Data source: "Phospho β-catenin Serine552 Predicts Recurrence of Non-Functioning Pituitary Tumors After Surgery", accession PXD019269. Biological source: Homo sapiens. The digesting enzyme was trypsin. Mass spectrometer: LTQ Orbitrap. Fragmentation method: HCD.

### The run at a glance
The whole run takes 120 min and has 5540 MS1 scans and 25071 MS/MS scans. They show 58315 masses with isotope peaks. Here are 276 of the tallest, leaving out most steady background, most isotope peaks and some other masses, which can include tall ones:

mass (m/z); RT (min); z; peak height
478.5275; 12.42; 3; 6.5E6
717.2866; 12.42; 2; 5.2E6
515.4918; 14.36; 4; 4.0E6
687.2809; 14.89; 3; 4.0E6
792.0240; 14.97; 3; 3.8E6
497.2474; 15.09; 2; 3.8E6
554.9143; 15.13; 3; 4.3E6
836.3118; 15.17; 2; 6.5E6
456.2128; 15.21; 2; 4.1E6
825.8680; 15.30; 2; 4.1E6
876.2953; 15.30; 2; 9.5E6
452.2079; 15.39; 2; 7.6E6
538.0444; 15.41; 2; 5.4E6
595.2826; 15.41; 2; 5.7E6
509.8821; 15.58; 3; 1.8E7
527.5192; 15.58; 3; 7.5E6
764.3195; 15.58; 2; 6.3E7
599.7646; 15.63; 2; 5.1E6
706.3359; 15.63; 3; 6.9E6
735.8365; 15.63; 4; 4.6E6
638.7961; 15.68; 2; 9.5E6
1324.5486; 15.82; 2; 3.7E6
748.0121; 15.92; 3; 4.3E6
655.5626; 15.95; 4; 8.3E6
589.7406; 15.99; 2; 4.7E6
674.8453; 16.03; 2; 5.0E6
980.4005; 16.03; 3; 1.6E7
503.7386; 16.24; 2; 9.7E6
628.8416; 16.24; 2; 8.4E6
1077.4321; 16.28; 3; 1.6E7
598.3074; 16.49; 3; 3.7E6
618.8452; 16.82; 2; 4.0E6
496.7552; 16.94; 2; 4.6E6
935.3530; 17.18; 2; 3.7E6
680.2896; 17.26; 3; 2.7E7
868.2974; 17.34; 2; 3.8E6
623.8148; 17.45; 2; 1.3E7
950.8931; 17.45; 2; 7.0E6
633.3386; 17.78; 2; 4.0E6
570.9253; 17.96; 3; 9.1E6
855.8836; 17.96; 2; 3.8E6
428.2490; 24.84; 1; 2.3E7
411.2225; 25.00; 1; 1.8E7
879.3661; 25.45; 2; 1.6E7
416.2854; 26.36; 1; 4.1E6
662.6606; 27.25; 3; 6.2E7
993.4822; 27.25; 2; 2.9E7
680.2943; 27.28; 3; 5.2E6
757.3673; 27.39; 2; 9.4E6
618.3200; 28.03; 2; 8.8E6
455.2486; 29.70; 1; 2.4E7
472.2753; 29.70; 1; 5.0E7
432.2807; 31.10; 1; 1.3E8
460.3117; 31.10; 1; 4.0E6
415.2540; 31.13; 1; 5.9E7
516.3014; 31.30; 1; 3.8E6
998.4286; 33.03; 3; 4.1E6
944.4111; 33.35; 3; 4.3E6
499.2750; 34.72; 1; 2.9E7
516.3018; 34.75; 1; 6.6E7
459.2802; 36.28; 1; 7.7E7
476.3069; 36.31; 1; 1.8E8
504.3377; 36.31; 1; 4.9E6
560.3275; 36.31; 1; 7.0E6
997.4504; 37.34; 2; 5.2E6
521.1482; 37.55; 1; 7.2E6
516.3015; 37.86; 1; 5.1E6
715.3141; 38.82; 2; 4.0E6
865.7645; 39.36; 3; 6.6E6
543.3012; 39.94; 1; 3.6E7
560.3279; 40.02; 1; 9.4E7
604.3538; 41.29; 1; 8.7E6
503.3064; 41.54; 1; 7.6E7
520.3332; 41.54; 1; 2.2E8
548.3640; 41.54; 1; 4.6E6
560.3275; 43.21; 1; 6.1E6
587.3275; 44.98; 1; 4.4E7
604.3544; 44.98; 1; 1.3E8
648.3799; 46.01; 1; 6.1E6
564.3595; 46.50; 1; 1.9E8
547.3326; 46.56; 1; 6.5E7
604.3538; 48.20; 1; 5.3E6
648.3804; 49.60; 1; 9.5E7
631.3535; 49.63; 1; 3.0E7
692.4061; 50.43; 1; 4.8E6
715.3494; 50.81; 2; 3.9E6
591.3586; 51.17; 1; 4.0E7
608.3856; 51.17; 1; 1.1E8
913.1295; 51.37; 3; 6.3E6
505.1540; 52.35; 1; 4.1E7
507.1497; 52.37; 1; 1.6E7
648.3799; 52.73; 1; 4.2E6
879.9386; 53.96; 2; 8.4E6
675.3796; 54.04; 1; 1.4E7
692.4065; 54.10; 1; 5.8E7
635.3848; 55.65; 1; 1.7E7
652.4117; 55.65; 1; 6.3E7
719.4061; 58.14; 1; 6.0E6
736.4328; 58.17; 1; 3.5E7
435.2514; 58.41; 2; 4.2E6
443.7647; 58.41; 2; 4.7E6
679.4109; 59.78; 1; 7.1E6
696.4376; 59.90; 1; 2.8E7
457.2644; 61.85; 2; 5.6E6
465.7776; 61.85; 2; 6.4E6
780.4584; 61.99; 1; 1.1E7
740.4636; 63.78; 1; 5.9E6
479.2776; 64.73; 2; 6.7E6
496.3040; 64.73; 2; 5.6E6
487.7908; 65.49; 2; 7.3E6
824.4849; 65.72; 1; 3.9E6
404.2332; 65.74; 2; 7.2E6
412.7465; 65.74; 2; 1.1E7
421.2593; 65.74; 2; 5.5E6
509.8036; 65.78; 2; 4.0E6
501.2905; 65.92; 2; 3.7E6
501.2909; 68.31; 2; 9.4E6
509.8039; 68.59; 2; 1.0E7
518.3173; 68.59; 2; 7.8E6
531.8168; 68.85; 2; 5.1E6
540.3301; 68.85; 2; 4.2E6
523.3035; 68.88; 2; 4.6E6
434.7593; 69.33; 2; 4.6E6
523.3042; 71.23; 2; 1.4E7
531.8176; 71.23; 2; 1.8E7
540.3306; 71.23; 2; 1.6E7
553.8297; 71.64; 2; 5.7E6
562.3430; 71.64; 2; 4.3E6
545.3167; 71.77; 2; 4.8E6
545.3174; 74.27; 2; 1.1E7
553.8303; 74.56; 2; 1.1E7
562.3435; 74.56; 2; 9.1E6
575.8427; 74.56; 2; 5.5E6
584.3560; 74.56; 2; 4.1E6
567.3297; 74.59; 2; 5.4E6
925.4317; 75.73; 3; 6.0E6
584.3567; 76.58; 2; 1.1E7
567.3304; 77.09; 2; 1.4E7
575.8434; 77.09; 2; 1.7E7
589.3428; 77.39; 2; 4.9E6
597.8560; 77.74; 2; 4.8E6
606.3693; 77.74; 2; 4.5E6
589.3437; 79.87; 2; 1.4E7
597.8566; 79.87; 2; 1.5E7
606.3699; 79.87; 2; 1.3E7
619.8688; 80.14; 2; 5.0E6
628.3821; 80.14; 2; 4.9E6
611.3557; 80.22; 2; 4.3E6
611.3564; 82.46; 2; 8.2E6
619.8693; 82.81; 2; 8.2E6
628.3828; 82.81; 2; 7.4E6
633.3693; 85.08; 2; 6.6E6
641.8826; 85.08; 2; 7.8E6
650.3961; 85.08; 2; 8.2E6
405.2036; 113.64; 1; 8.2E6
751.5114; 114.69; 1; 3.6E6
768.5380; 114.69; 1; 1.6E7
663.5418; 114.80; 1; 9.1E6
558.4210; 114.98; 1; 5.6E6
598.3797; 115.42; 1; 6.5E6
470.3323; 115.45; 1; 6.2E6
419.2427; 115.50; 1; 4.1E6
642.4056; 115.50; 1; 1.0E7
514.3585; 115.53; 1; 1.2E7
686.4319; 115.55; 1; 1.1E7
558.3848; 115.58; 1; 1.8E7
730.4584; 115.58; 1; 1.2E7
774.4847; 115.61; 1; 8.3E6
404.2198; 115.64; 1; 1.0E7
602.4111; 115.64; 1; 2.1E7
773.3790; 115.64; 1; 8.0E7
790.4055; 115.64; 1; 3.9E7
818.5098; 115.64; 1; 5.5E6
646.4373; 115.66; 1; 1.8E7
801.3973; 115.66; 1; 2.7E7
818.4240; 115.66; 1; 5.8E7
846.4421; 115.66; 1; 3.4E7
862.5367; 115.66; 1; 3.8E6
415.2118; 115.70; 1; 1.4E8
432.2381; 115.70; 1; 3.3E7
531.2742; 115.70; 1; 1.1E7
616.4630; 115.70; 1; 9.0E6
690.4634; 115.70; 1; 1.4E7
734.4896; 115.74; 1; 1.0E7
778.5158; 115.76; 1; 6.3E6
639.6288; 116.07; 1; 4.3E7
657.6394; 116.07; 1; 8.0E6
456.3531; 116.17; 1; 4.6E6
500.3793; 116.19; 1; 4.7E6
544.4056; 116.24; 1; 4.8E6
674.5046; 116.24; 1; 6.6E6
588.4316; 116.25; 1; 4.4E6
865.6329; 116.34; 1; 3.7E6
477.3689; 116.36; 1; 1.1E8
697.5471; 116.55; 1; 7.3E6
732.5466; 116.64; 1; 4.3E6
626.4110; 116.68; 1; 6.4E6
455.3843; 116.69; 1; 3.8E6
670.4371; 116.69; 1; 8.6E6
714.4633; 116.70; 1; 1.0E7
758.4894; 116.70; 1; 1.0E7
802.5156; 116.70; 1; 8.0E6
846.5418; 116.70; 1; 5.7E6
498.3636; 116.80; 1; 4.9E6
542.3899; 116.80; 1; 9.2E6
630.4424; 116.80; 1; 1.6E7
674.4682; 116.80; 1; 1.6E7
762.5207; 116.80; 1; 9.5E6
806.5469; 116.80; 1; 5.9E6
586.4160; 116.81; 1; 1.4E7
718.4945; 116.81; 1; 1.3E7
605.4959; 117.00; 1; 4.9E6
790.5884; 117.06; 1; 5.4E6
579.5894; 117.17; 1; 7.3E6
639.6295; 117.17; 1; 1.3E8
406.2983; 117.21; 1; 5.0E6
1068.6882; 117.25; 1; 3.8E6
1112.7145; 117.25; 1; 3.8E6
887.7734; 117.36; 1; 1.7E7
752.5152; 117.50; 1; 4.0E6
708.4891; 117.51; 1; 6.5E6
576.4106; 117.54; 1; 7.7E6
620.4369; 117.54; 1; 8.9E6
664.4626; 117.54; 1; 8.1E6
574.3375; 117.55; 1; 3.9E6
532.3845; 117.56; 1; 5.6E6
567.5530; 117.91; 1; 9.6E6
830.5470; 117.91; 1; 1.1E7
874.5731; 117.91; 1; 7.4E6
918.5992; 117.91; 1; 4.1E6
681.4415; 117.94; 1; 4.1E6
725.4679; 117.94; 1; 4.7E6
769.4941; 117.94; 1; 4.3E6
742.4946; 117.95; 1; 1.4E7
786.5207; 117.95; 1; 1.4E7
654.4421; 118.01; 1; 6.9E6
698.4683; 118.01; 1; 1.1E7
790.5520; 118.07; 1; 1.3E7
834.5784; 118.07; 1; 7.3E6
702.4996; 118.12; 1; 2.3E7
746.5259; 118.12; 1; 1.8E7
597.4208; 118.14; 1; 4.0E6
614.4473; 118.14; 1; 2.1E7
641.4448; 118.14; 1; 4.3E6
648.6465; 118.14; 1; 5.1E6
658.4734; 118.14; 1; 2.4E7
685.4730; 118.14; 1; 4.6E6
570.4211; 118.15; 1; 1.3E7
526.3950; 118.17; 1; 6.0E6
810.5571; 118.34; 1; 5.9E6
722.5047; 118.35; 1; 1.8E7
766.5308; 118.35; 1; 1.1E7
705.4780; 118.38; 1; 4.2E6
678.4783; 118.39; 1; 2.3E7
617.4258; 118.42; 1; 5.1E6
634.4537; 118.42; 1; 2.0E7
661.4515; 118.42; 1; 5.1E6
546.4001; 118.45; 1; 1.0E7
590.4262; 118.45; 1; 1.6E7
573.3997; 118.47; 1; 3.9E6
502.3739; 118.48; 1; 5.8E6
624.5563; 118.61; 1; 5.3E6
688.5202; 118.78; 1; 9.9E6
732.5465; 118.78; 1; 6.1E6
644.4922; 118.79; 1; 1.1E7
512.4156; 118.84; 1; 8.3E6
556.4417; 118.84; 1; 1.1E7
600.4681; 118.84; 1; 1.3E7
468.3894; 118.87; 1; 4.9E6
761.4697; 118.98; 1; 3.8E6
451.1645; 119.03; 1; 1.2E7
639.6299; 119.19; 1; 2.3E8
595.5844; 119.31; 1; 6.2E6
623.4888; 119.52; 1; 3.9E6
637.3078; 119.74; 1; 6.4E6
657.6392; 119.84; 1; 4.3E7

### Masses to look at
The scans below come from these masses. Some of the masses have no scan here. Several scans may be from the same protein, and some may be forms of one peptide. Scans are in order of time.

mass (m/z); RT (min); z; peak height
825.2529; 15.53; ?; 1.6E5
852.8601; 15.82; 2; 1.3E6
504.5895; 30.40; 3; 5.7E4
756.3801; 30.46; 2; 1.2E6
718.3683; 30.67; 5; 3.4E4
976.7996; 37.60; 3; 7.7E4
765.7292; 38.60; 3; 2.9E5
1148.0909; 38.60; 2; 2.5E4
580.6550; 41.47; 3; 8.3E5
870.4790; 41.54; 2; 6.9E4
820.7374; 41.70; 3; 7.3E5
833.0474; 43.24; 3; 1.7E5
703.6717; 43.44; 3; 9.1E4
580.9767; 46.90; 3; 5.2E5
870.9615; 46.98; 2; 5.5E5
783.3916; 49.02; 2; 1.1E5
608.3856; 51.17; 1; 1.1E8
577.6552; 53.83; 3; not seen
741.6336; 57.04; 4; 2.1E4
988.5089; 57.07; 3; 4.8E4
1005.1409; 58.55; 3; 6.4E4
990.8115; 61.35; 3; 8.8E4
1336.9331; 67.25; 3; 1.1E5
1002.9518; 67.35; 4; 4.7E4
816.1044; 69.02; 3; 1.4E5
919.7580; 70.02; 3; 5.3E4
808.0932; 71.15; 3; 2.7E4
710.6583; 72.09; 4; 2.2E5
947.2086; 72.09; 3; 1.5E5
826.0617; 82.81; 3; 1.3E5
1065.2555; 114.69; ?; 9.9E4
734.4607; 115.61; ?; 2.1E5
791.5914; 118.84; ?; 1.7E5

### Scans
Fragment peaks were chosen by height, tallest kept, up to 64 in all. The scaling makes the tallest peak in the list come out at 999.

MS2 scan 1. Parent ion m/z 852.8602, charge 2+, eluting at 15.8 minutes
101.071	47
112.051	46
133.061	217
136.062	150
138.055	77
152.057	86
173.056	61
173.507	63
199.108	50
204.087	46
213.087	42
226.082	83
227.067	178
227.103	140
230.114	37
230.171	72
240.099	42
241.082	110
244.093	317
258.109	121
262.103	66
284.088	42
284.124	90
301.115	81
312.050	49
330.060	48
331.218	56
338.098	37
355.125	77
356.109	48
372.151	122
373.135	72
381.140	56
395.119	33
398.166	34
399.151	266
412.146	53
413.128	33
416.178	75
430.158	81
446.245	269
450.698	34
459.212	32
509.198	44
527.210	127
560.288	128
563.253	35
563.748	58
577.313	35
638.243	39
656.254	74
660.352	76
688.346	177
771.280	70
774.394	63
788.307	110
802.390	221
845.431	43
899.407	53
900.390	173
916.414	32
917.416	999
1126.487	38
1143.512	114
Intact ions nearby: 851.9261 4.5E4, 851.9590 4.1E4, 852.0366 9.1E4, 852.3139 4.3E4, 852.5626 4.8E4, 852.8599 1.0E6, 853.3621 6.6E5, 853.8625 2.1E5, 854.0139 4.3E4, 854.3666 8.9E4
Assigned peaks:
ion	m/z
imm. Q	101.071
y1	133.061
internal GD	173.056
internal PE-CO	199.108
internal DP	213.087
internal PE	227.103
internal QE-CO	230.114
whole tag	230.171
internal QE-H2O	240.099
y2-H2O	244.093
internal QE	258.109
y2	262.103
internal PEG	284.124
internal GDQ	301.115
b1	331.218
y3-H2O	372.151
y3-NH3	373.135
internal DPEG	399.151
internal EGDQ	430.158
b2	446.245
internal PEGDQ	527.210
b3	560.288
internal PEGDQE	656.254
a4	660.352
b4	688.346
y7-NH3	771.280
a5	774.394
y7	788.307
b5	802.390
b6-H2O	899.407
b6-NH3	900.390
b6	917.416
b8-NH3	1126.487
b8	1143.512
Hits:
1) [+229.1629]-TDNQNDPEGDQEN (0.99)

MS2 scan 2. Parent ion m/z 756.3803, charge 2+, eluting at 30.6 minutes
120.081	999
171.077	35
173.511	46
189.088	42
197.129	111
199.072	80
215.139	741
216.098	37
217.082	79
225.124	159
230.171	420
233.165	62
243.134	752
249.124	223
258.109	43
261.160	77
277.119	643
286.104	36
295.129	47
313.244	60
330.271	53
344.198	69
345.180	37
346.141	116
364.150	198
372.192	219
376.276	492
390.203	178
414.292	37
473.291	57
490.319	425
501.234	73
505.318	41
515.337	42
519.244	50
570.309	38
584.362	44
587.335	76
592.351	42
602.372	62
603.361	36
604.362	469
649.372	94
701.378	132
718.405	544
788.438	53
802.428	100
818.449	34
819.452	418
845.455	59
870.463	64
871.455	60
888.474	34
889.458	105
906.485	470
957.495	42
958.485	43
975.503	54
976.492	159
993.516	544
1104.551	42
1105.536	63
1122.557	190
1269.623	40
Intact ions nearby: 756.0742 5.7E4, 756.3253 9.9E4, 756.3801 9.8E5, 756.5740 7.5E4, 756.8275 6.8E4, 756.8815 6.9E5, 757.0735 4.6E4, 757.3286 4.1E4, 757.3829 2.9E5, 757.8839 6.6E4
Assigned peaks:
ion	m/z
imm. F	120.081
internal ST-H2O	171.077
internal ST	189.088
internal ES-H2O	199.072
a2	215.139
internal TN	216.098
internal ES	217.082
b2-H2O	225.124
whole tag	230.171
internal LF-CO	233.165
b2	243.134
internal FE-CO	249.124
internal LF	261.160
internal FE	277.119
internal FES-H2O	346.141
internal FES	364.150
b3-H2O	372.192
y1	376.276
b3	390.203
y2-NH3	473.291
y2	490.319
b4-H2O	501.234
b4	519.244
y3-NH3	587.335
y3	604.362
y4-NH3	701.378
y4	718.405
y5-NH3	802.428
y5	819.452
y6-H2O	888.474
y6-NH3	889.458
y6	906.485
y7-H2O	975.503
y7-NH3	976.492
y7	993.516
y8-H2O	1104.551
y8-NH3	1105.536
y8	1122.557
y9	1269.623
Hits:
1) ELFESSTNNNK[+229.1629] (0.99)

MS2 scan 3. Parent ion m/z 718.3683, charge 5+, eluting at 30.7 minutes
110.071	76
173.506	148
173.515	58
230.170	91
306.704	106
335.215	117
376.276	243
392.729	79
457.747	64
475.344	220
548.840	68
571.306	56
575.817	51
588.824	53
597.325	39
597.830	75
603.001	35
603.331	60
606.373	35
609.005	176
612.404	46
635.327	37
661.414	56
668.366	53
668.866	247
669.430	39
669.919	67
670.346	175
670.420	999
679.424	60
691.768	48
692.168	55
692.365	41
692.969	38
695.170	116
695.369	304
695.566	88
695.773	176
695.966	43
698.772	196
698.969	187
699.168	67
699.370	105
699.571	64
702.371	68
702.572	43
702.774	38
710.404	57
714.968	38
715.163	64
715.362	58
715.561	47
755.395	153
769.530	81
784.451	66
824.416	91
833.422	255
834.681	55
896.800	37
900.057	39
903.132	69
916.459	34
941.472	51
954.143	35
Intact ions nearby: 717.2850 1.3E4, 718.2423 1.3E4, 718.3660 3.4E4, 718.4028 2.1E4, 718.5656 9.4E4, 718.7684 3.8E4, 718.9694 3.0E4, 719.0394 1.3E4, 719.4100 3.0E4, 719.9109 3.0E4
Assigned peaks:
ion	m/z
imm. H	110.071
whole tag	230.170
y3^2+	306.704
y4^2+	335.215
y1	376.276
y5^2+	392.729
b7^2+	457.747
y2	475.344
y13^3+	609.005
y3	612.404
y4	669.430
b12^2+	670.346
p-H3PO4^5+	698.772
p-H3PO4^5+ 13C	698.969
p-H3PO4^5+ 13C2	699.168
p-H3PO4^5+ 13C3	699.370
p-NH3^5+	714.968
p-NH3^5+ 13C	715.163
p-NH3^5+ 13C2	715.362
p-NH3^5+ 13C3	715.561
b14^2+	755.395
y5	784.451
b16-H3PO4^2+	833.422
Hits:
1) [+229.1629]-GEAAAERPGEAAVAS[+79.9663]SPSK[+229.1629]ANGQEN[+0.9840]GHVK[+229.1629] (0.80)
2) [+229.1629]-GEAAAERPGEAAVASS[+79.9663]PSK[+229.1629]ANGQENGHVK[+229.1629] picked at isotope +1 (0.10)
3) anything else (0.10)

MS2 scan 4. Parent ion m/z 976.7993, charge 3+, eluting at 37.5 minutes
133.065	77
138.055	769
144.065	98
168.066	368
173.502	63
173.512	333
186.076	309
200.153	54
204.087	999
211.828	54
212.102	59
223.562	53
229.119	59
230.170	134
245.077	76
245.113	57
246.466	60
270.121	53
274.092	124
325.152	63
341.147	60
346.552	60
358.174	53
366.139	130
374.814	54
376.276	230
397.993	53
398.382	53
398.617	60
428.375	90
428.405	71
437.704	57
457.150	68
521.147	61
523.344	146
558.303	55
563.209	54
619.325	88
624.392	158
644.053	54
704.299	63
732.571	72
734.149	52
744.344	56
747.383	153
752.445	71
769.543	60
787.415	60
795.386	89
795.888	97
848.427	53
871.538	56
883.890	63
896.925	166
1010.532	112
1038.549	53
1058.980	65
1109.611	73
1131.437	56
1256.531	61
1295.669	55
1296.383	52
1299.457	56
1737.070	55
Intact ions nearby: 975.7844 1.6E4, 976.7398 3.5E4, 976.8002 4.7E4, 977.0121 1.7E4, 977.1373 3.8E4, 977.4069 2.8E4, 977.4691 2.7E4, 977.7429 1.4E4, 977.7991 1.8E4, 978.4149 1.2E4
Assigned peaks:
ion	m/z
whole tag	230.170
y1	376.276
y2	523.344
b4	619.325
y3	624.392
b5	747.383
y4	752.445
b6	848.427
y6	1010.532
y7	1109.611
y9	1295.669
Hits:
1) [+229.1629]-NSSTQTQN[+0.9840]GNENQGEVEEQTFK[+229.1629] (0.65)
2) [+229.1629]-NSSTQTQNGN[+0.9840]ENQGEVEEQTFK[+229.1629] (0.10)
3) [+229.1629]-NSSTQTQNGNEN[+0.9840]QGEVEEQTFK[+229.1629] (0.10)
4) anything else (0.15)

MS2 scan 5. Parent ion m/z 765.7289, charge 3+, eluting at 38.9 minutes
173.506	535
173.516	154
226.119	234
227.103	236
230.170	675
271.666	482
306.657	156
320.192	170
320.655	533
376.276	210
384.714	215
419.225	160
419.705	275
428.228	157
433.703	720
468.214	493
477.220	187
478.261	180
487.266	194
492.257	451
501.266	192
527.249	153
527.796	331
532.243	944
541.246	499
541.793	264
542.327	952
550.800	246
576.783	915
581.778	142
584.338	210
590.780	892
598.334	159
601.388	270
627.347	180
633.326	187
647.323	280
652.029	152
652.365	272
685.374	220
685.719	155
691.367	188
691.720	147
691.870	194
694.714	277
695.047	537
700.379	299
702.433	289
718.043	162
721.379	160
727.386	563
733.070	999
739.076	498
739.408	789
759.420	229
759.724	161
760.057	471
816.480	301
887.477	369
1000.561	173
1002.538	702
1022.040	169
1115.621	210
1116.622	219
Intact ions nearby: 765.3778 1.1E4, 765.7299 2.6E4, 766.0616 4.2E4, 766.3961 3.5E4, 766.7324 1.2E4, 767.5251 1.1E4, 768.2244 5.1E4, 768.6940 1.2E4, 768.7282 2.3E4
Assigned peaks:
ion	m/z
y2-H2O	226.119
y2-NH3	227.103
whole tag	230.170
b3-H3PO4^2+	271.666
b4-H3PO4^2+	320.192
b3^2+	320.655
b5-H3PO4^2+	384.714
b6-H3PO4^2+	428.228
b5^2+	433.703
b6-H2O^2+	468.214
b6^2+	477.220
b7-H3PO4^2+	492.257
b7-H2O^2+	532.243
b7^2+	541.246
b8-H3PO4^2+	541.793
b3-H3PO4	542.327
b8-H2O^2+	581.778
b8^2+	590.780
b9-H3PO4^2+	598.334
y3	601.388
b9^2+	647.323
b11-H3PO4^2+	691.367
b11-H3PO4^2+ 13C	691.870
y4	702.433
p-H3PO4^3+	733.070
p-H2O^3+	759.724
p-NH3^3+	760.057
y5	816.480
y7	1002.538
y8	1115.621
y8 13C	1116.622
Hits:
1) [+229.1629]-SRS[+79.9663]PESQVIGENTK[+229.1629]QP (0.85)
2) [+229.1629]-S[+79.9663]RSPESQVIGENTK[+229.1629]QP (0.10)

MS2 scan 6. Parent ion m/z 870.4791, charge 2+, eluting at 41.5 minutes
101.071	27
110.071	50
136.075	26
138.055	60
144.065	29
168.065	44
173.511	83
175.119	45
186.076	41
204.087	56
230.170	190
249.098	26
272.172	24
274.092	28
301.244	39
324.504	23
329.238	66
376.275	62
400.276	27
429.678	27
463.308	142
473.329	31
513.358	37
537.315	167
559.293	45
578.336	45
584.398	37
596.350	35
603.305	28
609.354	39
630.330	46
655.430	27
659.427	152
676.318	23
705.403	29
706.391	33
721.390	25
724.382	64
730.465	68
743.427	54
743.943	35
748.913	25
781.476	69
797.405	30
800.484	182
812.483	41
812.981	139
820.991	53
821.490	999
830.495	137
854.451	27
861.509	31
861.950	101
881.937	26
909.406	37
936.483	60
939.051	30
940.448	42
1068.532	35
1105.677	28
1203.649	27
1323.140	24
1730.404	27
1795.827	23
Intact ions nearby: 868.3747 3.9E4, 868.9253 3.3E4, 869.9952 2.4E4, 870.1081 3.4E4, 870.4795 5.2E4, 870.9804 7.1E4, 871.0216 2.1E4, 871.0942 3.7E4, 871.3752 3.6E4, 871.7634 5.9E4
Assigned peaks:
ion	m/z
y1	175.119
whole tag	230.170
a1	301.244
b1	329.238
b2	400.276
b3	513.358
y5	537.315
b4	584.398
b5	655.430
b7-H3PO4	781.476
p-H3PO4^2+	821.490
y8	861.509
b10-H3PO4	1105.677
b10	1203.649
Hits:
1) [+229.1629]-VALAAGS[+79.9663]PARPPPAR (0.99)

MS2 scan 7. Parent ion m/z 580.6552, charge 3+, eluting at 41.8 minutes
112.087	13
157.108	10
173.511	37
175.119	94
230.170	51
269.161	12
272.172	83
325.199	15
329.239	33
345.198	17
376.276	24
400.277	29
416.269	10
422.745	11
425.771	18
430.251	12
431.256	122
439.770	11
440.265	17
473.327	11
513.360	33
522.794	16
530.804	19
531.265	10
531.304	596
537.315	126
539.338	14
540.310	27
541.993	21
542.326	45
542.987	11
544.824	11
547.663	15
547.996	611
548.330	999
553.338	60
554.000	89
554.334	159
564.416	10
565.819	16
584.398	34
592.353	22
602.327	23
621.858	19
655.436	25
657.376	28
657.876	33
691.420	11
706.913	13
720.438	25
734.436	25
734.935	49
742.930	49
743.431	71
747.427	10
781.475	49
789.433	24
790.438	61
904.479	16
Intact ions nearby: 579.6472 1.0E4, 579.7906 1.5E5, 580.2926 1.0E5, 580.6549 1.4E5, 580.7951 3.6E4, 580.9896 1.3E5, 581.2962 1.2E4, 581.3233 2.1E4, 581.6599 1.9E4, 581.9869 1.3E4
The same neutral mass as scan 6, at another charge and at about the same time. Shared peaks include scan 6's b1, b2, b3, b4, b5, y1 and y5.
Assigned peaks:
ion	m/z
imm. R-NH3	112.087
y1-H2O	157.108
y1	175.119
whole tag	230.170
y5^2+	269.161
y3-H2O	325.199
b1	329.239
b2	400.277
y8-NH3^2+	422.745
y8^2+	431.256
y4	440.265
b3	513.360
y5	537.315
p-H3PO4^3+	547.996
p-H3PO4^3+ 13C	548.330
b10-H3PO4^2+	553.338
b4	584.398
b10^2+	602.327
y13-H3PO4^2+	621.858
b5	655.436
y14-H3PO4^2+	657.376
y14-H3PO4^2+ 13C	657.876
b14-H3PO4^2+	734.436
y7-NH3	747.427
b7-H3PO4	781.475
Hits:
1) [+229.1629]-VALAAGS[+79.9663]PARPPPAR (0.99)

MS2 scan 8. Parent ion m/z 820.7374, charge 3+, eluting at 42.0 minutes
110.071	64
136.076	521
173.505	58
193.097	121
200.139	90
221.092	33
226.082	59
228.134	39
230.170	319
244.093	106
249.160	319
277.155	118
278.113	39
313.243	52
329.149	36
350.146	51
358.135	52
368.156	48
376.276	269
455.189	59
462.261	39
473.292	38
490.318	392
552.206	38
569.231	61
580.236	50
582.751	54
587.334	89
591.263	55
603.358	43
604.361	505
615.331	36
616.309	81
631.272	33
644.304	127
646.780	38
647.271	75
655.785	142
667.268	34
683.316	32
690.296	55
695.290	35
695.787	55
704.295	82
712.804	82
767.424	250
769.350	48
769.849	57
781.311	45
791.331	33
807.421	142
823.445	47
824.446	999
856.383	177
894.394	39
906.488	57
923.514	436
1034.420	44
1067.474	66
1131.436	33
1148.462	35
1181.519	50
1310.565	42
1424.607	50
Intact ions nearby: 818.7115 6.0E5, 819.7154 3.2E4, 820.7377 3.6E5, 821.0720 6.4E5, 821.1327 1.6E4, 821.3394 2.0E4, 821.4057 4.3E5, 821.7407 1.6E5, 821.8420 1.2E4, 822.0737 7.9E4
Assigned peaks:
ion	m/z
imm. H	110.071
imm. Y	136.076
internal GY-CO	193.097
internal NI-CO	200.139
internal GY	221.092
internal NE-H2O	226.082
internal NI	228.134
whole tag	230.170
internal NE	244.093
a2	249.160
b2	277.155
internal YN	278.113
internal HPD	350.146
internal NNE	358.135
internal TEH	368.156
y1	376.276
internal PNNE	455.189
y6^2+	462.261
y2-NH3	473.292
y2	490.318
internal PNNEN	569.231
b10-NH3^2+	582.751
y3-NH3	587.334
b10^2+	591.263
y3	604.361
a5	616.309
b5	644.304
b11-H2O^2+	646.780
b11-NH3^2+	647.271
b11^2+	655.785
internal PDPNNE	667.268
b12-NH3^2+	704.295
b12^2+	712.804
y4	767.424
b13^2+	769.350
b13^2+ 13C	769.849
y5-NH3	807.421
y5	824.446
b7	856.383
y6-NH3	906.488
y6	923.514
b9	1067.474
b10	1181.519
b11	1310.565
b12	1424.607
Hits:
1) YLTEHPDPNNENIVGYNNK[+229.1629] (0.99)

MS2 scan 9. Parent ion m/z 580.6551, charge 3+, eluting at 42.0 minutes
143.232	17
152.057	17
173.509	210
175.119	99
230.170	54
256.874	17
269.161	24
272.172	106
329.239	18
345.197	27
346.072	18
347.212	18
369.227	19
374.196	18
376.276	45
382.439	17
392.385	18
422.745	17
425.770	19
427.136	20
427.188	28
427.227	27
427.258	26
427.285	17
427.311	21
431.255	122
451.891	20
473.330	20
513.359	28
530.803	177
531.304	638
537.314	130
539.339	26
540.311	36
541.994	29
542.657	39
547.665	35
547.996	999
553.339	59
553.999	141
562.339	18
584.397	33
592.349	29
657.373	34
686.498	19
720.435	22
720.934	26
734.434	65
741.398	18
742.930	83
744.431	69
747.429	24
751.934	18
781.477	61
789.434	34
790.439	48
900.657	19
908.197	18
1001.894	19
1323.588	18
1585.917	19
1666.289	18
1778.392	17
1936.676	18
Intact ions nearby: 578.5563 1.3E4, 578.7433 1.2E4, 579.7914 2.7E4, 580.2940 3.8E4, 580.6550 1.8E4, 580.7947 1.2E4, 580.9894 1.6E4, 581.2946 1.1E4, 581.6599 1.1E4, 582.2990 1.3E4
The same neutral mass as scan 6, in a different charge state. Shared peaks include that scan's b1, b3, b4, y1 and y5.
Assigned peaks:
ion	m/z
y1	175.119
whole tag	230.170
y5^2+	269.161
b1	329.239
y6^2+	347.212
y8-NH3^2+	422.745
y8^2+	431.255
b3	513.359
y5	537.314
p-H3PO4^3+	547.996
b10-H3PO4^2+	553.339
b4	584.397
y14-H3PO4^2+	657.373
b14-H3PO4^2+	734.434
y7-NH3	747.429
b7-H3PO4	781.477
Hits:
1) [+229.1629]-VALAAGS[+79.9663]PARPPPAR (0.99)

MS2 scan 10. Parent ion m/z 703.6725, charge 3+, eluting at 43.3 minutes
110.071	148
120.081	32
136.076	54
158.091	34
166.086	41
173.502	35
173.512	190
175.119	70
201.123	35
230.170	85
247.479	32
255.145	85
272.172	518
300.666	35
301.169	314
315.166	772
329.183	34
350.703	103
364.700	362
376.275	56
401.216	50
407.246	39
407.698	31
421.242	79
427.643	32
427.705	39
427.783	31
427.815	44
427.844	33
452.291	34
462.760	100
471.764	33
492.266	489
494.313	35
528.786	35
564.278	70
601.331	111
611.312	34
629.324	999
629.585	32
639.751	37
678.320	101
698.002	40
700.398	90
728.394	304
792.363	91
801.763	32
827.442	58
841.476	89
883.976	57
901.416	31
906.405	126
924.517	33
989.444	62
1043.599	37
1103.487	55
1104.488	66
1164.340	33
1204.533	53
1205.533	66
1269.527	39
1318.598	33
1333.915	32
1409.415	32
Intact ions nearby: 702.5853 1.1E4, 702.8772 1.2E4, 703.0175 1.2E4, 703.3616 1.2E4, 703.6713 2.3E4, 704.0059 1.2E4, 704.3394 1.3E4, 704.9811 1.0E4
Assigned peaks:
ion	m/z
imm. H	110.071
imm. F	120.081
imm. Y	136.076
y1-NH3	158.091
y1	175.119
whole tag	230.170
y2-NH3	255.145
y2	272.172
b3^2+	315.166
internal ITN	329.183
b4^2+	364.700
y3	401.216
b5^2+	421.242
b6-H2O^2+	462.760
b6^2+	471.764
b2	492.266
b7^2+	528.786
y4	564.278
a3	601.331
b3-H2O	611.312
b3	629.324
y5	678.320
p-NH3^3+	698.002
a4	700.398
b4	728.394
y6	792.363
b5	841.476
y7	906.405
b6-H2O	924.517
y8-CH4SO	989.444
y9-CH4SO	1103.487
y9-CH4SO 13C	1104.488
y10-CH4SO	1204.533
y10-CH4SO 13C	1205.533
Hits:
1) [+229.1629]-FDHVITNM[+15.9949]NNNYEPR (0.99)

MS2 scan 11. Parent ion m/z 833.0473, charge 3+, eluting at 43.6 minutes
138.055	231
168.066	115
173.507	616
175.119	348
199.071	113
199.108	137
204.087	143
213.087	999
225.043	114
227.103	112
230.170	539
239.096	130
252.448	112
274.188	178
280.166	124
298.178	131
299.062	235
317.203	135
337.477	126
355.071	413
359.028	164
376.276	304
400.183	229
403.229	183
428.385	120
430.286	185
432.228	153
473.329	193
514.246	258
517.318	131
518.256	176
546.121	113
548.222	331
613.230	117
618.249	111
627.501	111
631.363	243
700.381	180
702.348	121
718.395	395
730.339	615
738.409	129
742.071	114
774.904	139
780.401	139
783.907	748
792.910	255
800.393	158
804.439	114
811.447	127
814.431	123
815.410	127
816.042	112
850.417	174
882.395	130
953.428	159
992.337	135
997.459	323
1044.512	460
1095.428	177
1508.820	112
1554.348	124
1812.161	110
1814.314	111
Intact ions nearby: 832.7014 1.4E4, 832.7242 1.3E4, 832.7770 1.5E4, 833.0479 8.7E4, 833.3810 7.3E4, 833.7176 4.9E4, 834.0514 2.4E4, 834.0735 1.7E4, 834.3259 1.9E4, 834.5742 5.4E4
Assigned peaks:
ion	m/z
y1	175.119
whole tag	230.170
y2	274.188
b1	317.203
y7-H3PO4^2+	400.183
y3	403.229
b2	430.286
b3	517.318
y4	518.256
y9^2+	548.222
y11-H2O^2+	618.249
b4	631.363
b5-H2O	700.381
b5	718.395
y6	730.339
p-H3PO4^3+	800.393
b6-H2O	814.431
b6-NH3	815.410
y9-H3PO4	997.459
b8	1044.512
y9	1095.428
Hits:
1) [+229.1629]-SLSNSNPDISGTPTS[+79.9663]PDDEVR (0.95)

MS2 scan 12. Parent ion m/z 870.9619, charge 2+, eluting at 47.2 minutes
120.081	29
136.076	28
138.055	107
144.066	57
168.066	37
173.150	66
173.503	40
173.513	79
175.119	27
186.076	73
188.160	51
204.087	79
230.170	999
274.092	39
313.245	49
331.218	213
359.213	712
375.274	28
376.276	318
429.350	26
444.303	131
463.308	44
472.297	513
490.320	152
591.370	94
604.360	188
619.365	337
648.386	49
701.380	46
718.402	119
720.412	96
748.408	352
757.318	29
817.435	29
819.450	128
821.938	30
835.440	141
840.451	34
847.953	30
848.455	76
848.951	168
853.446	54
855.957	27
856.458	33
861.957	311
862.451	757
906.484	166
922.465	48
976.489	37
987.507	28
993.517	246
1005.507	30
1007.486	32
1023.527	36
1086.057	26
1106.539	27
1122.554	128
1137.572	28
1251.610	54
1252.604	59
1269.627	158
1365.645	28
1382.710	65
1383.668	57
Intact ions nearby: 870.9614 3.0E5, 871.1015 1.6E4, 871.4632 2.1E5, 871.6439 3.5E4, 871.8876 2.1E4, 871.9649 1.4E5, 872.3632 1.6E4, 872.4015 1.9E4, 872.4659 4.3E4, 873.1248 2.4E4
Against scan 2, the neutral mass is about 229.16 Da heavier. The peaks in common include scan 2's y2, y3, y4, y5, y6, y7, y8 and y9. Shifted by that mass: that scan's b2 to 472.297, b3 to 619.365, b4 to 748.408.
Assigned peaks:
ion	m/z
imm. F	120.081
whole tag	230.170
a1	331.218
b1	359.213
y1	376.276
a2	444.303
b2	472.297
y2	490.320
a3	591.370
y3	604.360
b3	619.365
y4-NH3	701.380
y4	718.402
a4	720.412
b4	748.408
b5-H2O	817.435
y5	819.450
b5	835.440
p-H2O^2+	861.957
p-NH3^2+	862.451
y6	906.484
b6	922.465
y7-NH3	976.489
y7	993.517
b7-H2O	1005.507
b7	1023.527
y8	1122.554
b8	1137.572
b9	1251.610
y9-NH3	1252.604
y9	1269.627
b10	1365.645
y10	1382.710
Hits:
1) [+229.1629]-ELFESSTNNNK[+229.1629] (0.99)

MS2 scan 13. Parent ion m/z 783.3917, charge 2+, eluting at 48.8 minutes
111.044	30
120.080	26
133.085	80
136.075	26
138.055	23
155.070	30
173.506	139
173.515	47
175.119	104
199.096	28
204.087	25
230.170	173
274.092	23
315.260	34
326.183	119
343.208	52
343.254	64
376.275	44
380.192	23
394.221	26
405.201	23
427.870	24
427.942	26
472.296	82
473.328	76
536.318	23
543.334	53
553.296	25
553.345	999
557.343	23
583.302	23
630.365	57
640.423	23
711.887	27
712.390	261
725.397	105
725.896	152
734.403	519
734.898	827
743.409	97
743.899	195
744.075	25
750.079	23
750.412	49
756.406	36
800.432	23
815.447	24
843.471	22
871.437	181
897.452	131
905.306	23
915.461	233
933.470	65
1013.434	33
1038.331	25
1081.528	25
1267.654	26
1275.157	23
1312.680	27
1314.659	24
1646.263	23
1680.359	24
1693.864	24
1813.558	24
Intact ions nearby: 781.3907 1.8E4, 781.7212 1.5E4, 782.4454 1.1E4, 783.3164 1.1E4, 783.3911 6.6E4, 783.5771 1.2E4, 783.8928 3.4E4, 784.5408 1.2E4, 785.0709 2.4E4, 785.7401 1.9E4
Assigned peaks:
ion	m/z
y1	175.119
whole tag	230.170
a1	315.260
y3-NH3	326.183
y3	343.208
b1	343.254
b2	472.296
y5-NH3	536.318
b3	543.334
y5	553.345
b4	630.365
p-H3PO4^2+	734.403
p-H3PO4^2+ 13C	734.898
b6-H3PO4	800.432
b7-H3PO4	915.461
b7	1013.434
Hits:
1) [+229.1629]-LEASTS[+79.9663]DPLPAR (0.60)
2) [+229.1629]-LEAST[+79.9663]SDPLPAR (0.35)

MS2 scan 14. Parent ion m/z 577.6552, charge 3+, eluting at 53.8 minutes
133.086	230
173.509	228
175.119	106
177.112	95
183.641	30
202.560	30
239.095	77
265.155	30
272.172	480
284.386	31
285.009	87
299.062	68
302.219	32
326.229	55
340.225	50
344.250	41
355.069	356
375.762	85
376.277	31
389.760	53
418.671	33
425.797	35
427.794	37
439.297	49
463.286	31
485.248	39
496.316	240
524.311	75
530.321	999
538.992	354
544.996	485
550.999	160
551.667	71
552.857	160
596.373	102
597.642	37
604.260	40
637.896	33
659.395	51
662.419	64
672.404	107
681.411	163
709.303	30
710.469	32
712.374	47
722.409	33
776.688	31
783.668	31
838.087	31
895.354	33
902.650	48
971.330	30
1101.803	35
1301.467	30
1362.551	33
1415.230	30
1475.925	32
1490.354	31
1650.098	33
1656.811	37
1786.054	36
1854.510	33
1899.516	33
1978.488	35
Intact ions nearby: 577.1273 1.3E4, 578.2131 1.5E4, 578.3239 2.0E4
Assigned peaks:
ion	m/z
y1	175.119
y2	272.172
b4^2+	340.225
b5^2+	389.760
b6^2+	439.297
b7^2+	496.316
p-H3PO4^3+	544.996
b8^2+	552.857
b9^2+	596.373
b10-H2O^2+	637.896
b4-NH3	662.419
b11-H3PO4^2+	681.411
Hits:
1) [+229.1629]-RPPVVVNLSTS[+79.9663]PR (0.90)
2) [+229.1629]-RPPVVVNLST[+79.9663]SPR (0.05)

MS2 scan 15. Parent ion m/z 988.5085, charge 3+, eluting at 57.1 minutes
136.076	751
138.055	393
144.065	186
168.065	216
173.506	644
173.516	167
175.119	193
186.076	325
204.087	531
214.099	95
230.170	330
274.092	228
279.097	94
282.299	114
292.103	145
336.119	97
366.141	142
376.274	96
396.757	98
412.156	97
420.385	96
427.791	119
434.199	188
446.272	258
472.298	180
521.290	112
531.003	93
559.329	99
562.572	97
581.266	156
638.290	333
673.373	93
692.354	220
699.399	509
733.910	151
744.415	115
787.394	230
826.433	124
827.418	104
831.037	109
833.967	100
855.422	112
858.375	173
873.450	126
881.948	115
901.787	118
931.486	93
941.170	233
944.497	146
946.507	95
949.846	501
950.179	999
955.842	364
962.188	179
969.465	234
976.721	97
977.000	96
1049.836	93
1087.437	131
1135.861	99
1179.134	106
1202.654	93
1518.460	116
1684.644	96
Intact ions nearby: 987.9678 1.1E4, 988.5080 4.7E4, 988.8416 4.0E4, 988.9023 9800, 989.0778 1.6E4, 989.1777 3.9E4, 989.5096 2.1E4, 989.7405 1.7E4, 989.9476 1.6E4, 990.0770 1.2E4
Assigned peaks:
ion	m/z
y1	175.119
whole tag	230.170
y4	446.272
b2	472.298
b3	559.329
b5	673.373
y11^2+	699.399
y12-H3PO4^2+	733.910
b6	744.415
y7	787.394
b7	873.450
y14^2+	881.948
y15^2+	931.486
b8	944.497
p-H3PO4^3+	955.842
Hits:
1) [+229.1629]-ELSGGAEAGTVPTS[+79.9663]PGK[+229.1629]VPEDSLAR (0.98)

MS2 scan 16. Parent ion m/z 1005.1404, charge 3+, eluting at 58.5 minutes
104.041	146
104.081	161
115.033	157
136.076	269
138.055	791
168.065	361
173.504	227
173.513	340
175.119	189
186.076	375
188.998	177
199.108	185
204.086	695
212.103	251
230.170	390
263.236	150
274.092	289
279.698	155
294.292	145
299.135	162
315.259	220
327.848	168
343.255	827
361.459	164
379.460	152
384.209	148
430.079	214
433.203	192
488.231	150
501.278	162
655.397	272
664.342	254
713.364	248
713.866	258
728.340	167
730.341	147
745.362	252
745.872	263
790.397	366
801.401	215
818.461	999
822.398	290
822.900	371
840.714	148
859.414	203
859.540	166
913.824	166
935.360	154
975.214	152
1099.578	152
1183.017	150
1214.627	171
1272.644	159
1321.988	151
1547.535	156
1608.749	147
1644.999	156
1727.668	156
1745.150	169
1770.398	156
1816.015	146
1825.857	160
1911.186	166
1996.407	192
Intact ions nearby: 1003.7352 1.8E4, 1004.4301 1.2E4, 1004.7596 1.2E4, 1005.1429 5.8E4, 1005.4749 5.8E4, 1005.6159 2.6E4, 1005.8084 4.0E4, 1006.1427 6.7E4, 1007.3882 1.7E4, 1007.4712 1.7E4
Assigned peaks:
ion	m/z
imm. Y	136.076
y1	175.119
internal GPG	212.103
whole tag	230.170
internal PNS	299.135
a1	315.259
b1	343.255
y7^2+	433.203
y5-CH4SO	501.278
b4	655.397
y6-CH4SO	664.342
y15-CH4SO^2+	713.364
y15-CH4SO^2+ 13C	713.866
y6	728.340
y15^2+	745.362
y17-CH4SO^2+	790.397
y7-CH4SO	801.401
b5	818.461
y17^2+	822.398
y17^2+ 13C	822.900
y12-CH4SO	1214.627
b10-H3PO4	1272.644
Hits:
1) [+229.1629]-LPNTYPNSSS[+79.9663]PGPGGLGGSVHYATM[+15.9949]AR (0.45)
2) [+229.1629]-LPNTYPNS[+79.9663]SSPGPGGLGGSVHYATM[+15.9949]AR (0.25)
3) [+229.1629]-LPNTYPNSS[+79.9663]SPGPGGLGGSVHYATM[+15.9949]AR (0.20)

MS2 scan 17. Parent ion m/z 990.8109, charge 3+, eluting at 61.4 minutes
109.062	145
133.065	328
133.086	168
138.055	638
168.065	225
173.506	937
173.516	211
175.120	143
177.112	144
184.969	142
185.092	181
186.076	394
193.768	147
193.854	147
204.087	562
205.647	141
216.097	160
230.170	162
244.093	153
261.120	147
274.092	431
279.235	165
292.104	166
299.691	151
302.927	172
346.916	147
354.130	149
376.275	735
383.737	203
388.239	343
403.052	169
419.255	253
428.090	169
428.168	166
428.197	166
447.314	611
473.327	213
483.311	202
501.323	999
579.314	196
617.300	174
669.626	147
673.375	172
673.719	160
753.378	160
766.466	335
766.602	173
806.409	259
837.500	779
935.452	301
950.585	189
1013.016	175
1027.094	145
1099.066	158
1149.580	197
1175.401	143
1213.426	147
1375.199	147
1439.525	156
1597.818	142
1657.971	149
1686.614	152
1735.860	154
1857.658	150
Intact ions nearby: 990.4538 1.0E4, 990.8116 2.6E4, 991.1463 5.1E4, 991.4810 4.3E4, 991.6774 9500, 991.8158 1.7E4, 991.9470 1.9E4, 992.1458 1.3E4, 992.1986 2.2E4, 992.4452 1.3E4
Assigned peaks:
ion	m/z
whole tag	230.170
y1	376.275
b2	388.239
y2	447.314
a3	473.327
b3-H2O	483.311
b3	501.323
internal PPAALE	579.314
y9-NH3^2+	617.300
y4-H2O	673.375
b6	766.466
y5	806.409
b7	837.500
y6	935.452
b8	950.585
y8	1149.580
Hits:
1) [+229.1629]-GTLPPAALES[+79.9663]SDSANTTIEDEDAK[+229.1629] (0.45)
2) [+229.1629]-GTLPPAALESS[+79.9663]DSANTTIEDEDAK[+229.1629] (0.20)
3) [+229.1629]-GTLPPAALESSDS[+79.9663]ANTTIEDEDAK[+229.1629] (0.15)
4) [+229.1629]-GTLPPAALESSDSANT[+79.9663]TIEDEDAK[+229.1629] (0.05)

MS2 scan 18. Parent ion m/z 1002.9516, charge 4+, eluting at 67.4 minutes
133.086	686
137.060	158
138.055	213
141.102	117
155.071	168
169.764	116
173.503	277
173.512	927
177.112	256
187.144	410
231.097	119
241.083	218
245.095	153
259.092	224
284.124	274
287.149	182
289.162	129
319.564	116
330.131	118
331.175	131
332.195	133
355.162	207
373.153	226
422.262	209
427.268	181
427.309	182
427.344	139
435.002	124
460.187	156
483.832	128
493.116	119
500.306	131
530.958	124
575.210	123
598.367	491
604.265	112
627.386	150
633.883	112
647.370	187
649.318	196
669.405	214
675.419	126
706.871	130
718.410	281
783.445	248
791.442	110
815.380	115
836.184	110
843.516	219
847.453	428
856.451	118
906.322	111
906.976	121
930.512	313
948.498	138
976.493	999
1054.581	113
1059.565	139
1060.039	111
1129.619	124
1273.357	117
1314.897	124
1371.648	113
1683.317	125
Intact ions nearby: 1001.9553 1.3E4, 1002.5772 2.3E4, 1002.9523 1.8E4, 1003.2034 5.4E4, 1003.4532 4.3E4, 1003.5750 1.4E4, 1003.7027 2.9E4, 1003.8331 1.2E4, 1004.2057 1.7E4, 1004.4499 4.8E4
Assigned peaks:
ion	m/z
internal PAD	284.124
y2	289.162
internal AEE	330.131
internal APAD	355.162
internal PM[+15.9949]Q	373.153
internal PM[+15.9949]QS	460.187
b3	500.306
internal PM[+15.9949]QSD	575.210
y5	598.367
b4	647.370
y6	669.405
y14^2+	706.871
b5	718.410
y7	783.445
b6	847.453
y8	930.512
a7	948.498
b7	976.493
y11	1129.619
Hits:
1) [+229.1629]-GVNFAEEPM[+15.9949]QSDSEDGEEEEAAPADAGAFNAPVINR (0.90)

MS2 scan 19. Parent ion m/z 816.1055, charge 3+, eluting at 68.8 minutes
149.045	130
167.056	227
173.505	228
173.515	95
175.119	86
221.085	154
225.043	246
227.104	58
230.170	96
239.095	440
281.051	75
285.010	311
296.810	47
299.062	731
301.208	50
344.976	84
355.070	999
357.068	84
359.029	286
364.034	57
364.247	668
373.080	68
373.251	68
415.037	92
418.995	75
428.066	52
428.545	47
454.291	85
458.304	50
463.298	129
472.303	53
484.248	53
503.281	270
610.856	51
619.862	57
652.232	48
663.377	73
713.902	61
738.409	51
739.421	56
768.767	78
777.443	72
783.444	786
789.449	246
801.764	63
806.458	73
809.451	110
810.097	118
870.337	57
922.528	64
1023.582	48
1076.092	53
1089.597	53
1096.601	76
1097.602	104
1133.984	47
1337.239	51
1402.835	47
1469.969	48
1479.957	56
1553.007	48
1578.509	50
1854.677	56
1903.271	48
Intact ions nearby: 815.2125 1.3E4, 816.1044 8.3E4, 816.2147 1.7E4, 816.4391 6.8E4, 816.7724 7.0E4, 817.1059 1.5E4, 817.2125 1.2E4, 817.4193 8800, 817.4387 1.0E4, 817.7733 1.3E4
Assigned peaks:
ion	m/z
y1	175.119
whole tag	230.170
b1	301.208
b3-H3PO4^2+	364.247
b5-H3PO4^2+	463.298
b5-H2O^2+	503.281
b8-H3PO4^2+	619.862
b9-H3PO4^2+	663.377
b10-H3PO4^2+	713.902
y6	738.409
p-H3PO4^3+	783.444
y7	809.451
p-H2O^3+	810.097
b4	922.528
b5	1023.582
Hits:
1) [+229.1629]-AK[+229.1629]S[+79.9663]PTPESSTIASYVTLR (0.70)
2) [+229.1629]-AK[+229.1629]SPT[+79.9663]PESSTIASYVTLR (0.20)
3) [+229.1629]-AK[+229.1629]SPTPES[+79.9663]STIASYVTLR (0.05)

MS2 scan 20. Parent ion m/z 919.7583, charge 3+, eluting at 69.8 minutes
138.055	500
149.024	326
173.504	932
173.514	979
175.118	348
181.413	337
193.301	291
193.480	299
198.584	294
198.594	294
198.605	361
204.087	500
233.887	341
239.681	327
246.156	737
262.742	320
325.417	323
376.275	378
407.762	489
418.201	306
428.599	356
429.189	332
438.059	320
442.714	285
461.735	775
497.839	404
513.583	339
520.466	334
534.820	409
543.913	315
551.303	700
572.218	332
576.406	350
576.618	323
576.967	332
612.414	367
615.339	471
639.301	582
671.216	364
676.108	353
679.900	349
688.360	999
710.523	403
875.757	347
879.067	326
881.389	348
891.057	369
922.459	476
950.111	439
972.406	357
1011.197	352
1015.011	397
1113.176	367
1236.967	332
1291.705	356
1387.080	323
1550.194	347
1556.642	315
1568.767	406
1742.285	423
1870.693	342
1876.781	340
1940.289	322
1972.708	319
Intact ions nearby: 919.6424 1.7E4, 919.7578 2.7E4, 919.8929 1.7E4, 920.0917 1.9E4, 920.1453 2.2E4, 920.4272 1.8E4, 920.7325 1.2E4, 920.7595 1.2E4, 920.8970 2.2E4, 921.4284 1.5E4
Assigned peaks:
ion	m/z
y1	175.118
y2	246.156
y4	418.201
b6^2+	461.735
b3	551.303
b9^2+	639.301
b4	688.360
b6	922.459
Hits:
1) [+229.1629]-ASYHFSPEELDENTS[+79.9663]PLLGDAR (0.80)
2) [+229.1629]-ASYHFSPEELDENT[+79.9663]SPLLGDAR (0.10)

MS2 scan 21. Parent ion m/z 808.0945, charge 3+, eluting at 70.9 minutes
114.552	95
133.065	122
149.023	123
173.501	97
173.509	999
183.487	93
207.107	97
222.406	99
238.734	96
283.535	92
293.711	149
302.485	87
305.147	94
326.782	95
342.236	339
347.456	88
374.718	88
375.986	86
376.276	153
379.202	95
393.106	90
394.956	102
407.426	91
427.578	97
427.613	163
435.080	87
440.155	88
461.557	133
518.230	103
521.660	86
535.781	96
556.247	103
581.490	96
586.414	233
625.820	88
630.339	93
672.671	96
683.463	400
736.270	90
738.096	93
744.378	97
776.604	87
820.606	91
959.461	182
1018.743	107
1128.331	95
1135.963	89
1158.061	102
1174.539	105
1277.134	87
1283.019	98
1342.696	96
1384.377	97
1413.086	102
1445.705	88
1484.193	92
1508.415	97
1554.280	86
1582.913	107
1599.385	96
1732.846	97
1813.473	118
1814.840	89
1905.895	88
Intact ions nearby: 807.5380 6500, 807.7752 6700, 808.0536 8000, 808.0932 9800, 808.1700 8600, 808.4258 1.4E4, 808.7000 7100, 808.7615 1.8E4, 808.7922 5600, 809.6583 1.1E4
Assigned peaks:
ion	m/z
y3^2+	293.711
y4^2+	342.236
y1	376.276
y3	586.414
b4	630.339
y4	683.463
b5	744.378
b7	959.461
Hits:
1) [+229.1629]-GN[+0.9840]IDNNTPYANSFTPPIK[+229.1629] (0.60)
2) [+229.1629]-GNIDN[+0.9840]NTPYANSFTPPIK[+229.1629] (0.10)
3) anything else (0.30)

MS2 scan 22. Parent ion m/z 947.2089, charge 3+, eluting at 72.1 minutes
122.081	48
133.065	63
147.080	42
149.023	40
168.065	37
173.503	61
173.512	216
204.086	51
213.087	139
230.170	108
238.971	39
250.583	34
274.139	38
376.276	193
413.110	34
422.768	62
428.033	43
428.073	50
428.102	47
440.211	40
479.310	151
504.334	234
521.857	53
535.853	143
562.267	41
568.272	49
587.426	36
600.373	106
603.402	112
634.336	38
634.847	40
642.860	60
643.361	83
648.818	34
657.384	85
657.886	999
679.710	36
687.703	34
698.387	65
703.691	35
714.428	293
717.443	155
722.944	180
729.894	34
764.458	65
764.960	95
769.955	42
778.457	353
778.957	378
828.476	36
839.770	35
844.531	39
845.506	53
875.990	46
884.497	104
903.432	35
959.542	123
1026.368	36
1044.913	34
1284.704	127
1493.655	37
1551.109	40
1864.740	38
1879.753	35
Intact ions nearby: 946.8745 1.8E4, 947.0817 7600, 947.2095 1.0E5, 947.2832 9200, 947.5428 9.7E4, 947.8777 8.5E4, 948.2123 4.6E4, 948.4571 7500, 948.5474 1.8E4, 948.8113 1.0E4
Assigned peaks:
ion	m/z
internal PD	213.087
whole tag	230.170
y1	376.276
b3^2+	422.768
internal PDIN	440.211
b4^2+	479.310
y2	504.334
b5^2+	535.853
internal PDINQ	568.272
b1	587.426
b6^2+	600.373
y3	603.402
y9^2+	642.860
y9^2+ 13C	643.361
b7^2+	657.886
b8^2+	714.428
y4	717.443
b9^2+	778.457
b9^2+ 13C	778.957
y5-NH3	828.476
b3	844.531
y5	845.506
b11-NH3^2+	875.990
b11^2+	884.497
y6	959.542
y9	1284.704
Hits:
1) [+229.1629]-K[+229.1629]QELIEDLQPDINQNVQK[+229.1629] (0.99)

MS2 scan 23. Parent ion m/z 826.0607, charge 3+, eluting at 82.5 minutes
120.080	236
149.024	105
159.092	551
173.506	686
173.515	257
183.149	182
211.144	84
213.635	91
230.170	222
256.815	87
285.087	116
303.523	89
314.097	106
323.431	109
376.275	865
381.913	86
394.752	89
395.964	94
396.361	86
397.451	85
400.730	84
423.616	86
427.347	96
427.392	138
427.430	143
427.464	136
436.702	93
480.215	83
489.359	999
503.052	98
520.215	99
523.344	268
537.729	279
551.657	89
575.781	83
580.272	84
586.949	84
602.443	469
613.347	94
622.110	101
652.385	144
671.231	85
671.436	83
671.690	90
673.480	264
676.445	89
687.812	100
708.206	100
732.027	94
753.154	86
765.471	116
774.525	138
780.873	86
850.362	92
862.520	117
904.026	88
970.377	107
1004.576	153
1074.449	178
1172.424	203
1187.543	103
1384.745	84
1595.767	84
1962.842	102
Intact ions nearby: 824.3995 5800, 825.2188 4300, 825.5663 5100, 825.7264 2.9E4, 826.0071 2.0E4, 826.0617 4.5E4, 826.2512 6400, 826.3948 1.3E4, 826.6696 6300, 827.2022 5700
Assigned peaks:
ion	m/z
imm. W	159.092
whole tag	230.170
y1	376.275
y2	489.359
y3	602.443
y9^2+	652.385
y4	673.480
y5	774.525
b7	970.377
y7	1004.576
b9-H3PO4	1074.449
b9	1172.424
b10-H3PO4	1187.543
Hits:
1) [+229.1629]-GTGQS[+79.9663]DDSDIWDDTALIK[+229.1629] picked at isotope +1 (0.85)
2) [+229.1629]-GT[+79.9663]GQSDDSDIWDDTALIK[+229.1629] picked at isotope +1 (0.10)

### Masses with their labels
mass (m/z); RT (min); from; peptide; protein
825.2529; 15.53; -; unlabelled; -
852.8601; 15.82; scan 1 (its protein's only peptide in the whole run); [+229.1629]-TDNQNDPEGDQEN; GPRASP1 (rests on one peptide)
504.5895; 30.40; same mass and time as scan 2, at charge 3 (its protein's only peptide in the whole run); ELFESSTNNNK[+229.1629]; MYO6 (rests on one peptide)
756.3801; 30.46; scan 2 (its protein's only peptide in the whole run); ELFESSTNNNK[+229.1629]; MYO6 (rests on one peptide)
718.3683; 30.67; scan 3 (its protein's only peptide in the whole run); [+229.1629]-GEAAAERPGEAAVAS[+79.9663]SPSK[+229.1629]ANGQEN[+0.9840]GHVK[+229.1629] (modification uncertain); MARCKS (rests on one peptide)
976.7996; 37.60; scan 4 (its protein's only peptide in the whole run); [+229.1629]-NSSTQTQN[+0.9840]GNENQGEVEEQTFK[+229.1629] (uncertain); AKAP9 (rests on one peptide)
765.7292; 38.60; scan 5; [+229.1629]-SRS[+79.9663]PESQVIGENTK[+229.1629]QP (site uncertain); ZRANB2
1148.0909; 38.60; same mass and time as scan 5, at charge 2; [+229.1629]-SRS[+79.9663]PESQVIGENTK[+229.1629]QP (site uncertain); ZRANB2
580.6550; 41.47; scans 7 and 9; [+229.1629]-VALAAGS[+79.9663]PARPPPAR; AJM1
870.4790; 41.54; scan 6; [+229.1629]-VALAAGS[+79.9663]PARPPPAR; AJM1
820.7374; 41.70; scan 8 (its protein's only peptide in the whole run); YLTEHPDPNNENIVGYNNK[+229.1629]; PRPF8 (rests on one peptide)
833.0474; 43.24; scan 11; [+229.1629]-SLSNSNPDISGTPTS[+79.9663]PDDEVR; DOCK7
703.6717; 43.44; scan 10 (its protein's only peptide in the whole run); [+229.1629]-FDHVITNM[+15.9949]NNNYEPR; C1QB (rests on one peptide)
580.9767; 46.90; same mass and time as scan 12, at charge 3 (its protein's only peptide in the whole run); [+229.1629]-ELFESSTNNNK[+229.1629]; MYO6 (rests on one peptide)
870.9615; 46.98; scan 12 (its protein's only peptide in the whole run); [+229.1629]-ELFESSTNNNK[+229.1629]; MYO6 (rests on one peptide)
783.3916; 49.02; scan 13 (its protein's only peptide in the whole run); [+229.1629]-LEASTS[+79.9663]DPLPAR (site uncertain); PSD (rests on one peptide)
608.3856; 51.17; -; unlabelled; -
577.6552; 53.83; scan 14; [+229.1629]-RPPVVVNLSTS[+79.9663]PR (site uncertain); AJM1
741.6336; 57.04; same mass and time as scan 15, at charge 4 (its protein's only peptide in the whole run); [+229.1629]-ELSGGAEAGTVPTS[+79.9663]PGK[+229.1629]VPEDSLAR; RASA4 (or a close relative) (rests on one peptide)
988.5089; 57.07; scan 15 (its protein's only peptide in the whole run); [+229.1629]-ELSGGAEAGTVPTS[+79.9663]PGK[+229.1629]VPEDSLAR; RASA4 (or a close relative) (rests on one peptide)
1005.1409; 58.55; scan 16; [+229.1629]-LPNTYPNSSS[+79.9663]PGPGGLGGSVHYATM[+15.9949]AR (site uncertain); DOCK7
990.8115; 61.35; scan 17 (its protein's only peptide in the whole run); [+229.1629]-GTLPPAALES[+79.9663]SDSANTTIEDEDAK[+229.1629] (site uncertain); CAMK2B (rests on one peptide)
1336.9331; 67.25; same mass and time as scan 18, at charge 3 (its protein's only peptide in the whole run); [+229.1629]-GVNFAEEPM[+15.9949]QSDSEDGEEEEAAPADAGAFNAPVINR; PRKAR2B (rests on one peptide)
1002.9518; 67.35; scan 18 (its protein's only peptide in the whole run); [+229.1629]-GVNFAEEPM[+15.9949]QSDSEDGEEEEAAPADAGAFNAPVINR; PRKAR2B (rests on one peptide)
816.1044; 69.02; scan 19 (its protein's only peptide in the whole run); [+229.1629]-AK[+229.1629]S[+79.9663]PTPESSTIASYVTLR (site uncertain); PLEKHA5 (rests on one peptide)
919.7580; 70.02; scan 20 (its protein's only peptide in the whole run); [+229.1629]-ASYHFSPEELDENTS[+79.9663]PLLGDAR (site uncertain); TACC1 (rests on one peptide)
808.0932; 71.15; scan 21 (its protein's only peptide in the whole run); [+229.1629]-GN[+0.9840]IDNNTPYANSFTPPIK[+229.1629] (uncertain); EDIL3, if the peptide is right (rests on one peptide)
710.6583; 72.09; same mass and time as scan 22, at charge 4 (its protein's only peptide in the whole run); [+229.1629]-K[+229.1629]QELIEDLQPDINQNVQK[+229.1629]; HOOK1 (rests on one peptide)
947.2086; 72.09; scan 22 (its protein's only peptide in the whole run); [+229.1629]-K[+229.1629]QELIEDLQPDINQNVQK[+229.1629]; HOOK1 (rests on one peptide)
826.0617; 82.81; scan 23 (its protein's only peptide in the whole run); [+229.1629]-GTGQS[+79.9663]DDSDIWDDTALIK[+229.1629] picked at isotope +1 (site uncertain); SMN1 (rests on one peptide)
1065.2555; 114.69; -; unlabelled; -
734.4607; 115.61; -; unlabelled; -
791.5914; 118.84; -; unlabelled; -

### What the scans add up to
- Scans 6, 7, 9 and 14: 2 peptides of Apical junction component 1 homolog (AJM1, C9J069). These scans cover residues 489-501 and 850-864 of its 976 residues.
- Scans 11 and 16: 2 peptides of Dedicator of cytokinesis protein 7 (DOCK7, Q96N67). These scans cover residues 855-881 and 896-916 of its 2140 residues.